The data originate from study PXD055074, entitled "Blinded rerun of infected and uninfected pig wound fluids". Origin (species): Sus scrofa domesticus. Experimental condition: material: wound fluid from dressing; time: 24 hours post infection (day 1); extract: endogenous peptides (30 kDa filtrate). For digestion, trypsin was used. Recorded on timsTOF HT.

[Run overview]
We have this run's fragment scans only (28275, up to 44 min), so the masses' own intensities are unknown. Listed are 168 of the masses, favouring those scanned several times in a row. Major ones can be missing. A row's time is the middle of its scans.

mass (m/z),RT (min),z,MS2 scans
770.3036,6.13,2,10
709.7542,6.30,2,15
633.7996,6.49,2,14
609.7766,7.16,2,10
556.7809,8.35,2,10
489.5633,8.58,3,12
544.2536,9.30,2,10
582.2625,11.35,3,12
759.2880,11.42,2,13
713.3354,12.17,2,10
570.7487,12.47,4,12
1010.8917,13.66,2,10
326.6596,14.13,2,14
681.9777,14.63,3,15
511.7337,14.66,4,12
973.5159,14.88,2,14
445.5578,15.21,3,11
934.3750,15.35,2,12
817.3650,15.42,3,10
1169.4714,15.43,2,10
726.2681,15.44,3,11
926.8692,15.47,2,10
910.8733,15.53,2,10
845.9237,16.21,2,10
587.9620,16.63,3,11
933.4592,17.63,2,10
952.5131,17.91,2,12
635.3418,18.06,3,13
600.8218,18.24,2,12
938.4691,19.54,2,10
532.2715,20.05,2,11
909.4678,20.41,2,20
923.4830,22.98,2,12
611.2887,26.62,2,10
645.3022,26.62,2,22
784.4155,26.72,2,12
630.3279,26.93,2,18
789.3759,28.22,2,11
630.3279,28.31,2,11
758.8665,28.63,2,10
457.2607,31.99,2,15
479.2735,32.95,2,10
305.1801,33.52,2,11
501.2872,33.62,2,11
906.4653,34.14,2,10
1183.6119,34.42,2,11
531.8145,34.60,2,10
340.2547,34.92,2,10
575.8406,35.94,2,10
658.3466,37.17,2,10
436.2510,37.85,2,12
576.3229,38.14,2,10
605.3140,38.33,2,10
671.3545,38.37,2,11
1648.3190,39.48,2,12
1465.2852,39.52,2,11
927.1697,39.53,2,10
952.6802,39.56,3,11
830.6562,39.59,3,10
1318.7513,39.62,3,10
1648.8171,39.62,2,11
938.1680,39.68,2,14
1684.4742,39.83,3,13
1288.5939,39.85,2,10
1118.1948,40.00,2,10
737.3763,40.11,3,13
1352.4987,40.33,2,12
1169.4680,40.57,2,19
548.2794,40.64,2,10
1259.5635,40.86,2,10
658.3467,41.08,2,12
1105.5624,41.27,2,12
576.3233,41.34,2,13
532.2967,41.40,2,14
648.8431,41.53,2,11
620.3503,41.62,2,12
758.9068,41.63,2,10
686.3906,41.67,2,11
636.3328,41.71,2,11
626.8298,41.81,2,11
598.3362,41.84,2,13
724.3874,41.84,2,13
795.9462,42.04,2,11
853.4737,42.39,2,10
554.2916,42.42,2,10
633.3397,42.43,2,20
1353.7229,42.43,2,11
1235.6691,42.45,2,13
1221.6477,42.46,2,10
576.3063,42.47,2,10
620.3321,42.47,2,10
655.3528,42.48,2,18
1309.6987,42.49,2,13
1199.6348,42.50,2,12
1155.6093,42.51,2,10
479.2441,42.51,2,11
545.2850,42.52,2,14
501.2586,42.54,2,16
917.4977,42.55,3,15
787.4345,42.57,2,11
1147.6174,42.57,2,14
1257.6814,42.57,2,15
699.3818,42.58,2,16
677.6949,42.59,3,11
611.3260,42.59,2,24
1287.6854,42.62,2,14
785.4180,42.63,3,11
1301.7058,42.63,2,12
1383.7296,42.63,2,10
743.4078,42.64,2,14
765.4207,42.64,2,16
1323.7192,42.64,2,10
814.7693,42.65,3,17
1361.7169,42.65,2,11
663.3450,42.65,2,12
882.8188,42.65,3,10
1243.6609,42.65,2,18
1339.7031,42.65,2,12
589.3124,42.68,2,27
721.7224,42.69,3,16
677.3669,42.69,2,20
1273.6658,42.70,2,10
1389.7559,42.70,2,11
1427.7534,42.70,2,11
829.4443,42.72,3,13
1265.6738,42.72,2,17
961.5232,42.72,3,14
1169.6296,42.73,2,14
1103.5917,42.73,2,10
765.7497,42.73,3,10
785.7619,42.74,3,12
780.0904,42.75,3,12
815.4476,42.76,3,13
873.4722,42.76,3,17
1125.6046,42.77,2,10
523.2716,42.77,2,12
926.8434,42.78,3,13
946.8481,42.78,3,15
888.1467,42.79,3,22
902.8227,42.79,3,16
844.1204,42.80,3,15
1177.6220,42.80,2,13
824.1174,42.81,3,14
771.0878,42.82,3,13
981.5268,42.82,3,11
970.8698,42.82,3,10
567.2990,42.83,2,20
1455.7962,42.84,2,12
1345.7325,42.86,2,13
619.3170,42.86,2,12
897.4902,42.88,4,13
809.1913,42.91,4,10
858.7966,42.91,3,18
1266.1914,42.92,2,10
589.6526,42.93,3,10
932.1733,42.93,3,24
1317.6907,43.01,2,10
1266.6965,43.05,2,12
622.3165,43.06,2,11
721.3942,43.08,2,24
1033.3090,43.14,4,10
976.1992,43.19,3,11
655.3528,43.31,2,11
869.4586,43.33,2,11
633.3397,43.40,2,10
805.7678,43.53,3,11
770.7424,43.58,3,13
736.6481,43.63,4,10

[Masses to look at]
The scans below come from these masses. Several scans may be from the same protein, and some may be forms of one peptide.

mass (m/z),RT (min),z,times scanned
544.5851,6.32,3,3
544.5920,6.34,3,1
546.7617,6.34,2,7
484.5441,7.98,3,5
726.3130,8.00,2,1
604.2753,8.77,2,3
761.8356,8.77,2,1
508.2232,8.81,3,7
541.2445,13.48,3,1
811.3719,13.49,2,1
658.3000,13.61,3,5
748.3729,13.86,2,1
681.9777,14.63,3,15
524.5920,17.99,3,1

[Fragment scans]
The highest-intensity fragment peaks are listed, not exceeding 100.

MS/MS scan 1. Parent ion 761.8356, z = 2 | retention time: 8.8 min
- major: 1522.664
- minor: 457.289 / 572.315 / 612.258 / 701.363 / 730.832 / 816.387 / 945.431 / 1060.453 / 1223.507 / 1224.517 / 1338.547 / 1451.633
Peptide candidates:
#1 AIDYDEDEDGRPK (high)
Source protein: Fibrinogen beta chain (FGB, P14477)
Fragment ions: 457.29 is y4, 572.32 is y5 +D, 701.36 is y6 +E, 816.39 is y7 +D, 945.43 is y8 +E, 1060.45 is y9 +D, 1223.51 is y10 +Y, 612.26 is y10^2, 1338.55 is y11 +D, 1451.63 is y12 +I, 1522.66 is precursor

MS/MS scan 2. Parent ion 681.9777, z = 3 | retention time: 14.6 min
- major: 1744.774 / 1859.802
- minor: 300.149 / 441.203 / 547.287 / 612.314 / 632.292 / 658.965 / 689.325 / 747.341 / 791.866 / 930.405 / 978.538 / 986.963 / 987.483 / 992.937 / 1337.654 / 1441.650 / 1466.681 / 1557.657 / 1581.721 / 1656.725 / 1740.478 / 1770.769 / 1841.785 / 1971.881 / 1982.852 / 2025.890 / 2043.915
Relative to scan 1, the neutral mass is about 521.25 Da heavier. Moved by the same mass: that scan's y4 to 978.54 (y9 here), y7 to 1337.65 (y12 here), y8 to 1466.68 (y13 here), y9 to 1581.72 (y14 here), y10 to 1744.77 (y15 here).
Peptide candidates:
#1 AIDYDEDEDGRPKVHVDA (high)
Source protein: Fibrinogen beta chain (FGB, P14477)
Fragment ions: 441.20 is y4, 978.54 is y9, 547.29 is y10^2 +D, 1337.65 is y12 +DE, 1466.68 is y13 +E, 1581.72 is y14 +D, 1744.77 is y15 +Y, 1859.80 is y16 +D, 930.41 is y16^2, 986.96 is y17^2 +I, 1841.79 is y16-H2O, 2043.92 is precursor

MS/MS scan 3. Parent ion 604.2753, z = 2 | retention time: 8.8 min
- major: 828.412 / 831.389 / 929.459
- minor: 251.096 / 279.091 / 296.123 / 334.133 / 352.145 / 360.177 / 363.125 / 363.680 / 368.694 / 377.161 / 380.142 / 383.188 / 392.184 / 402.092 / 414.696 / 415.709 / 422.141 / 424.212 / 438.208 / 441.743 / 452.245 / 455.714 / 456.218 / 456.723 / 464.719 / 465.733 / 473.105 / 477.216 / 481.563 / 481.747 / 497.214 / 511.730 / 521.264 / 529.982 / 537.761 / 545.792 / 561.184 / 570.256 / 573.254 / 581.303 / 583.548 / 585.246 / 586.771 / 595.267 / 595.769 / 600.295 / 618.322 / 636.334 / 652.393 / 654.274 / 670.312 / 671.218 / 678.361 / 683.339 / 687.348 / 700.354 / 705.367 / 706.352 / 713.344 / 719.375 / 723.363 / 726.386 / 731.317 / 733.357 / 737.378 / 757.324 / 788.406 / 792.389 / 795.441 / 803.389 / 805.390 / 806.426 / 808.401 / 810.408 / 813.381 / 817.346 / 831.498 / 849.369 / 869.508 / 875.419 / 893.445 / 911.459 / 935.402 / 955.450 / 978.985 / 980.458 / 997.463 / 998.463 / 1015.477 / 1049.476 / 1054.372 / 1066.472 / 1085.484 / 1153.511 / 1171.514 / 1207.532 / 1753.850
Peptide candidates:
#1 DYTPKPEPSSS (high)
Source protein: Apolipoprotein C-III (APOC3, P27917)
Fragment ions: 377.16 is y4, 828.41 is y8, 929.46 is y9 +T, 380.14 is b3 +DYT, 831.39 is b7, 464.72 is b8^2 +P, 1015.48 is b9 +S, 585.25 is y6-H2O, 713.34 is y7-H2O, 810.41 is y8-H2O, 911.46 is y9-H2O, 456.72 is y9-NH3^2, 537.76 is y10-H2O^2, 813.38 is b7-H2O, 455.71 is b8-H2O^2, 456.22 is b8-NH3^2, 997.46 is b9-H2O, 998.46 is b9-NH3, 1085.48 is b10-NH3, 352.15 is a3, 803.39 is a7, 595.27 is precursor-H2O^2, 595.77 is precursor-NH3^2, 636.33 is int(PKPEPS)

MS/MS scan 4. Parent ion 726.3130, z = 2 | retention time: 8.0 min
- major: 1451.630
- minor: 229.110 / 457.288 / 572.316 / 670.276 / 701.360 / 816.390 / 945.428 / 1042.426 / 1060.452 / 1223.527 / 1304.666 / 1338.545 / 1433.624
Against scan 1, the neutral mass is about 71.05 Da lighter. Shared peaks include scan 1's y4, y5, y6, y7, y8, y9, y10 and y11.
Peptide candidates:
#1 IDYDEDEDGRPK (high)
Source protein: Fibrinogen beta chain (FGB, P14477)
Fragment ions: 457.29 is y4, 572.32 is y5 +D, 701.36 is y6 +E, 816.39 is y7 +D, 945.43 is y8 +E, 1060.45 is y9 +D, 1223.53 is y10 +Y, 1338.55 is y11 +D, 1451.63 is precursor

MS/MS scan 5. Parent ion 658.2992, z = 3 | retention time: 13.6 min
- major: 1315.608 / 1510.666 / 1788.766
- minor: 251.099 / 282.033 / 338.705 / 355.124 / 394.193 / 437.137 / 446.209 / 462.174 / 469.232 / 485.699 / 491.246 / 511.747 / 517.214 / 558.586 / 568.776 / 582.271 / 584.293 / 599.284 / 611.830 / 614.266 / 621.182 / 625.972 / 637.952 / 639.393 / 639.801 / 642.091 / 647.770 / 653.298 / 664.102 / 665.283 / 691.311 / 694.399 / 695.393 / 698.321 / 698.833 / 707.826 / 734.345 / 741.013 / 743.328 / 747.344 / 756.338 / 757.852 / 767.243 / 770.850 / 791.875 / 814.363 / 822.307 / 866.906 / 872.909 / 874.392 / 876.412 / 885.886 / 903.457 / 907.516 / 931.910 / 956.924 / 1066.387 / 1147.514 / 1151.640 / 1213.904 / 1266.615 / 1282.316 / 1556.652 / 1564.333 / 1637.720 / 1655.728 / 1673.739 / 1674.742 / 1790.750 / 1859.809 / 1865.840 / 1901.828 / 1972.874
Compared with scan 2, this peptide measures about 71.04 Da lighter. Shifted by that mass: scan 2's y9 to 907.52 (y8 here), y12 to 1266.62 (y11 here), y14 to 1510.67 (y13 here), y15 to 1673.74 (y14 here), y16 to 1788.77 (y15 here).
Peptide candidates:
#1 AIDYDEDEDGRPKVHVD (high)
Source protein: Fibrinogen beta chain (FGB, P14477)
Fragment ions: 469.23 is y4, 694.40 is y6 +PK, 907.52 is y8 +GR, 1266.62 is y11 +DED, 698.32 is y12^2 +E, 1510.67 is y13 +D, 1673.74 is y14 +Y, 558.59 is y14^3, 1788.77 is y15 +D, 1901.83 is y16 +I, 822.31 is b7, 1066.39 is b9 +ED, 1655.73 is y14-H2O, 885.89 is y15-H2O^2, 1674.74 is y14 13C

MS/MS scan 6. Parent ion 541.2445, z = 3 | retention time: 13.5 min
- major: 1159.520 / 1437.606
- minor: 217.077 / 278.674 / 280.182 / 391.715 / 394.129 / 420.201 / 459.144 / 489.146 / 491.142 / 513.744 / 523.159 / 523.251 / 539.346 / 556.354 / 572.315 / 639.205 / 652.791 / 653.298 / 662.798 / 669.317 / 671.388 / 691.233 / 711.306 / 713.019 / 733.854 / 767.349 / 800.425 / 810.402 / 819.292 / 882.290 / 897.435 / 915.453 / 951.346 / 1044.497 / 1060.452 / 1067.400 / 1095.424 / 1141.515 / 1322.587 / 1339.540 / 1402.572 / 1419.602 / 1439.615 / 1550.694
Against scan 1, this peptide measures about 99.06 Da heavier. Moved by the same mass: that scan's y4 to 556.35 (y5 here), y6 to 800.43 (y7 here), y7 to 915.45 (y8 here), y8 to 1044.50 (y9 here), y9 to 1159.52 (y10 here).
Peptide candidates:
#1 AIDYDEDEDGRPKV (high)
Source protein: Fibrinogen beta chain (FGB, P14477)
Fragment ions: 556.35 is y5, 671.39 is y6 +D, 800.43 is y7 +E, 915.45 is y8 +D, 1044.50 is y9 +E, 1159.52 is y10 +D, 1322.59 is y11 +Y, 1437.61 is y12 +D, 1550.69 is y13 +I, 951.35 is b8, 391.72 is y7-H2O^2, 897.44 is y8-H2O, 513.74 is y9-H2O^2, 1141.52 is y10-H2O, 652.79 is y11-H2O^2, 1419.60 is y12-H2O, 767.35 is y13-NH3^2, 489.15 is int(DEDE)

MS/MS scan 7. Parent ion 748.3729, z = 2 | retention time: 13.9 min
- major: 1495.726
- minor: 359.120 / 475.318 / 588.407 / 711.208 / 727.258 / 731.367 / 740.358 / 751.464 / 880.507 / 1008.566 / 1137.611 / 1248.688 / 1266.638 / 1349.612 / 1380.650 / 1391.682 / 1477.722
Peptide candidates:
#1 DNEEQEYIKTVK (fairly high)
Source protein: Annexin A1 (ANXA1, P19619)
Fragment ions: 475.32 is y4, 588.41 is y5 +I, 751.46 is y6 +Y, 880.51 is y7 +E, 1008.57 is y8 +Q, 1137.61 is y9 +E, 1266.64 is y10 +E, 359.12 is b3 +DNE, 1349.61 is b11, 727.26 is b6-H2O, 1495.73 is precursor

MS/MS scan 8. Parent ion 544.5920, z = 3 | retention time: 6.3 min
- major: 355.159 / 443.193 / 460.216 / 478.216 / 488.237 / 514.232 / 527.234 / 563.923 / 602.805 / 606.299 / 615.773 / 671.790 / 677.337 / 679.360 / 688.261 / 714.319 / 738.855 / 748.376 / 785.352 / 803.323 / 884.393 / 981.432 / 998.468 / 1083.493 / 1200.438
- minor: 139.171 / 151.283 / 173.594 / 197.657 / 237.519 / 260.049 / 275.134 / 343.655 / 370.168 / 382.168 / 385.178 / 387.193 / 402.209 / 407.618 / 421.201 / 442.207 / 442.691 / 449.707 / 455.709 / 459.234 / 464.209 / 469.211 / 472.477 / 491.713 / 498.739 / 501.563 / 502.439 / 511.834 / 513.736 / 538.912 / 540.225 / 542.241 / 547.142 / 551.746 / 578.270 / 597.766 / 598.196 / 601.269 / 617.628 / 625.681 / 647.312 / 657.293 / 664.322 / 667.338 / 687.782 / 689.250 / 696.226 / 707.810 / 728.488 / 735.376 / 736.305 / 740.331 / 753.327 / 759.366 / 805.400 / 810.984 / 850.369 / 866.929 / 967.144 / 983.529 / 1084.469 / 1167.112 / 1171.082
Peptide candidates:
#1 GERGSP(ox)GGP(ox)GAAGFP(ox)GGR (low)
Source protein: Collagen type III alpha 1 chain (COL3A1, A0A8D2BLC3), if the peptide is right
Fragment ions: 402.21 is y4, 606.30 is y6 +GF, 677.34 is y7 +A, 748.38 is y8 +A, 805.40 is y9 +G, 488.24 is y11^2 +GP(ox), 657.29 is b7, 714.32 is b8 +G, 884.39 is b10 +P(ox)G, 442.69 is b10^2, 478.22 is b11^2 +A, 513.74 is b12^2 +A, 1083.49 is b13 +G, 542.24 is b13^2, 615.77 is b14^2 +F, 385.18 is y4-NH3, 469.21 is b5-H2O, 538.91 is precursor-NH3^3

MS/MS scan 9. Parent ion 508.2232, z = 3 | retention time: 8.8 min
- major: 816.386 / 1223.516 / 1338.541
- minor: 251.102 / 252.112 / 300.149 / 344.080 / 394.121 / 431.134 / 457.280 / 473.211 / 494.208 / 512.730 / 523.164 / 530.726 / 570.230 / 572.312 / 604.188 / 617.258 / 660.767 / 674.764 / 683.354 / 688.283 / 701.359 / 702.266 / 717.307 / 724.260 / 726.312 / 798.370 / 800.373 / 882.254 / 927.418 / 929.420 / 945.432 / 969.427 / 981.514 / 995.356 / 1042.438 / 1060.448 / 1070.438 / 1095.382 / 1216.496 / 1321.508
The same neutral mass as scan 1, at another charge and at about the same time. The peaks in common include that scan's y4, y5, y6, y7, y8, y9, y10 and y11.
Peptide candidates:
#1 AIDYDEDEDGRPK (high)
Source protein: Fibrinogen beta chain (FGB, P14477)
Fragment ions: 457.28 is y4, 572.31 is y5 +D, 701.36 is y6 +E, 816.39 is y7 +D, 945.43 is y8 +E, 473.21 is y8^2, 1060.45 is y9 +D, 530.73 is y9^2, 1223.52 is y10 +Y, 1338.54 is y11 +D, 726.31 is y12^2 +I, 300.15 is b3 +AID, 683.35 is y6-H2O, 798.37 is y7-H2O, 927.42 is y8-H2O, 1042.44 is y9-H2O, 1321.51 is y11-NH3, 660.77 is y11-H2O^2, 717.31 is y12-H2O^2, 394.12 is int(DYD), 523.16 is int(DYDE)

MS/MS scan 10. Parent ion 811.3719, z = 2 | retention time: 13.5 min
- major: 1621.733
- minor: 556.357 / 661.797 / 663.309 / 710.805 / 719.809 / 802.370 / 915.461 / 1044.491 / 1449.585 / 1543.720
Same neutral mass as scan 6, in a different charge state and at about the same time. Recurring here: that scan's y5, y8 and y9.
Peptide candidates:
#1 AIDYDEDEDGRPKV (fairly high)
Source protein: Fibrinogen beta chain (FGB, P14477)
Fragment ions: 556.36 is y5, 915.46 is y8 +DED, 1044.49 is y9 +E, 661.80 is y11^2 +YD, 710.81 is y12-NH3^2, 802.37 is precursor-H2O^2, 1621.73 is precursor

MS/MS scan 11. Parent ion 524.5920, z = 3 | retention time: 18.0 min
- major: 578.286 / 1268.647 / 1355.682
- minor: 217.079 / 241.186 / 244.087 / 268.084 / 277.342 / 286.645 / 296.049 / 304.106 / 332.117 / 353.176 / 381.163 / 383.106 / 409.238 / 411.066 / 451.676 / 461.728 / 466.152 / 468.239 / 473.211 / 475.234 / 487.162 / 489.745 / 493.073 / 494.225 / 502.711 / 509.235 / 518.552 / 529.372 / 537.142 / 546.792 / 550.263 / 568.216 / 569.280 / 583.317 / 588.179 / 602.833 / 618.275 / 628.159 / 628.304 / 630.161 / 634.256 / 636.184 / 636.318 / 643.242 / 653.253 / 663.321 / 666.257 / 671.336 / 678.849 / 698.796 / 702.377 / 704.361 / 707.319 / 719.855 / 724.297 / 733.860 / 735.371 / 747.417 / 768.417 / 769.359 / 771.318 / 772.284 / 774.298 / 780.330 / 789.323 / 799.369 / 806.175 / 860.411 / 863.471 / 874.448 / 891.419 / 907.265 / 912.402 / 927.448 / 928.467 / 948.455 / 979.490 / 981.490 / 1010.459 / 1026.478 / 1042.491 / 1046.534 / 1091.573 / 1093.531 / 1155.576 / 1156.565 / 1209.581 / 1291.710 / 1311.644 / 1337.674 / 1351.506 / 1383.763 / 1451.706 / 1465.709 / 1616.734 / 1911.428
Peptide candidates:
#1 DTSLLDKM(ox)QDYVK (high)
Source protein: Apolipoprotein C-III (APOC3, P27917)
Fragment ions: 409.24 is y3 +YVK, 799.37 is y6 +M(ox)QD, 927.45 is y7 +K, 1042.49 is y8 +D, 1155.58 is y9 +L, 578.29 is y9^2, 1268.65 is y10 +L, 1355.68 is y11 +S, 217.08 is b2 +DT, 1091.57 is y9-CH4SO, 569.28 is y9-H2O^2, 1337.67 is y11-H2O, 719.86 is y12-H2O^2

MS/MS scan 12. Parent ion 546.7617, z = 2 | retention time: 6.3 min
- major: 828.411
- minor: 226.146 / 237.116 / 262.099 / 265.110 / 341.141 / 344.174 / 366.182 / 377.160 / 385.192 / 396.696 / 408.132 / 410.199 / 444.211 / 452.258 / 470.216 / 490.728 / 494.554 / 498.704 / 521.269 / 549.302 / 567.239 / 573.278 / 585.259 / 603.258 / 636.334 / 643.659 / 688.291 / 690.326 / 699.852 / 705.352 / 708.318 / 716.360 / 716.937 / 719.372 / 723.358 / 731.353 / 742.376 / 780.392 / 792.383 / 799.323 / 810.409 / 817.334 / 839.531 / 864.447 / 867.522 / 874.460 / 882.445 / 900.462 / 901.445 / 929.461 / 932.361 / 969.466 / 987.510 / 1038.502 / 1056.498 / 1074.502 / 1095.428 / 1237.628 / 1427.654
Relative to scan 3, the neutral mass is about 115.03 Da lighter. The peaks in common include scan 3's y4, y8 and y9. Shifted by that mass: scan 3's b7 to 716.36 (b6 here), b9 to 900.46 (b8 here).
Peptide candidates:
#1 YTPKPEPSSS (high)
Source protein: Apolipoprotein C-III (APOC3, P27917)
Fragment ions: 377.16 is y4, 603.26 is y6 +PE, 731.35 is y7 +K, 366.18 is y7^2, 828.41 is y8 +P, 929.46 is y9 +T, 716.36 is b6, 900.46 is b8 +PS, 262.10 is y3-H2O, 585.26 is y6-H2O, 810.41 is y8-H2O, 882.45 is b8-H2O, 969.47 is b9-H2O, 549.30 is int(PKPEP), 636.33 is int(PKPEPS)

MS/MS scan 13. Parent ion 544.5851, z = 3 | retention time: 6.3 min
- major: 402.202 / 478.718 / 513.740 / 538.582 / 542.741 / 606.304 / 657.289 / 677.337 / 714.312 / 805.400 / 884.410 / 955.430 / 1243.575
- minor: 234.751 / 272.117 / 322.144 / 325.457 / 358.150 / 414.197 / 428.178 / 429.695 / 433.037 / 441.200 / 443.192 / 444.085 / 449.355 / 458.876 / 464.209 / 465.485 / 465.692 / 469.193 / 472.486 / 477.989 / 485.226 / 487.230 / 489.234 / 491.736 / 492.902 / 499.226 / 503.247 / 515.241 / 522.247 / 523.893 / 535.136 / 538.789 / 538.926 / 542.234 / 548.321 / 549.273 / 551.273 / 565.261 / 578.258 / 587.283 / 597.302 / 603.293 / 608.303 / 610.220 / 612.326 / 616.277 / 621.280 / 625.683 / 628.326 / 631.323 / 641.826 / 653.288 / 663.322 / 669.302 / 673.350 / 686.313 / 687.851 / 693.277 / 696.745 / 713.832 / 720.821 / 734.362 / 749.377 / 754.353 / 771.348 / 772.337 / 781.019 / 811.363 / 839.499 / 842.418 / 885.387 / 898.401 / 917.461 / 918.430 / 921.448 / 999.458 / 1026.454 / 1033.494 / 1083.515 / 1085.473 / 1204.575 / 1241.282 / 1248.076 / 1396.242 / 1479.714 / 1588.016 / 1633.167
Peptide candidates:
#1 GERGSP(ox)GGP(ox)GAAGFP(ox)GGR (very low)
Source protein: Collagen type III alpha 1 chain (COL3A1, A0A8D2BLC3), if the peptide is right
Fragment ions: 402.20 is y4, 549.27 is y5 +F, 606.30 is y6 +G, 677.34 is y7 +A, 805.40 is y9 +GA, 918.43 is y10 +P(ox), 487.23 is b5, 657.29 is b7 +P(ox)G, 714.31 is b8 +G, 955.43 is b11 +P(ox)GA, 1026.45 is b12 +A, 513.74 is b12^2, 542.23 is b13^2 +G, 720.82 is b17-NH3^2, 686.31 is a8, 538.58 is precursor-H2O^3

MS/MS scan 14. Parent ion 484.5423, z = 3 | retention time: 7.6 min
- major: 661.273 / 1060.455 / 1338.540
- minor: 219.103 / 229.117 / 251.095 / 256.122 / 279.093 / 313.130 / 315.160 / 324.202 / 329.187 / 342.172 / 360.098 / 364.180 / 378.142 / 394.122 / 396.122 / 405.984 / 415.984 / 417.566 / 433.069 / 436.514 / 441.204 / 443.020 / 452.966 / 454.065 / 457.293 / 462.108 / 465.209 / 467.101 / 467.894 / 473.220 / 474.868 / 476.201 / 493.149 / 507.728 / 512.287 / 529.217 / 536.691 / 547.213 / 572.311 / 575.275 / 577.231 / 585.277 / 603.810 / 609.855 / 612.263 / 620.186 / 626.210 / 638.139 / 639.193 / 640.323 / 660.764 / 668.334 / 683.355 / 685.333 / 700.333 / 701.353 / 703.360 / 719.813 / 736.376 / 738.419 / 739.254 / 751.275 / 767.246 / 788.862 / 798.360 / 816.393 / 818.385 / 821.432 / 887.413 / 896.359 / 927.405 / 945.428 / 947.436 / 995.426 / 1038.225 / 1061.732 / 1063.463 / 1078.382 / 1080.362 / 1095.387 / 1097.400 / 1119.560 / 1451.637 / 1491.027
Same neutral mass as scan 4, in a different charge state and at about the same time. Shared peaks include that scan's y4, y5, y6, y7, y8, y9 and y11.
Peptide candidates:
#1 IDYDEDEDGRPK (high)
Source protein: Fibrinogen beta chain (FGB, P14477)
Fragment ions: 457.29 is y4, 572.31 is y5 +D, 701.35 is y6 +E, 816.39 is y7 +D, 945.43 is y8 +E, 473.22 is y8^2, 1060.46 is y9 +D, 612.26 is y10^2 +Y, 1338.54 is y11 +D, 229.12 is b2 +ID, 751.28 is b6, 683.36 is y6-H2O, 342.17 is y6-H2O^2, 798.36 is y7-H2O, 927.41 is y8-H2O, 660.76 is y11-H2O^2, 661.27 is y11-NH3^2, 364.18 is a3, 1451.64 is precursor, 394.12 is int(DYD)

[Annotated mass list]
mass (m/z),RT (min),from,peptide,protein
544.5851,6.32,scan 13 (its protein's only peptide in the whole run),GERGSP(ox)GGP(ox)GAAGFP(ox)GGR (only a guess),"COL3A1, if the peptide is right (rests on one peptide)"
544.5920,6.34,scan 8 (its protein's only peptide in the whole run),GERGSP(ox)GGP(ox)GAAGFP(ox)GGR (only a guess),"COL3A1, if the peptide is right (rests on one peptide)"
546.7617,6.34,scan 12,YTPKPEPSSS,APOC3
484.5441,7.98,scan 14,IDYDEDEDGRPK,FGB
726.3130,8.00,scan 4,IDYDEDEDGRPK,FGB
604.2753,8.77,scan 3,DYTPKPEPSSS,APOC3
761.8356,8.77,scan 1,AIDYDEDEDGRPK,FGB
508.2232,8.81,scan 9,AIDYDEDEDGRPK,FGB
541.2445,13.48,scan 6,AIDYDEDEDGRPKV,FGB
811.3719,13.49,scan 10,AIDYDEDEDGRPKV,FGB
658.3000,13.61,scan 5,AIDYDEDEDGRPKVHVD,FGB
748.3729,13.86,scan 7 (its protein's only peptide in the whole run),DNEEQEYIKTVK,ANXA1 (rests on one peptide)
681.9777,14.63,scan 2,AIDYDEDEDGRPKVHVDA,FGB
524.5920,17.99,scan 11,DTSLLDKM(ox)QDYVK,APOC3

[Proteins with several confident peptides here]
- Scans 1, 2, 4, 5, 6, 9, 10 and 14: 5 peptides of Fibrinogen beta chain (FGB, P14477). These scans cover residues 1-18 of its 19 residues.
- Scans 3, 11 and 12: 3 peptides of Apolipoprotein C-III (APOC3, P27917). These scans cover residues 25-37 and 86-96 of its 96 residues.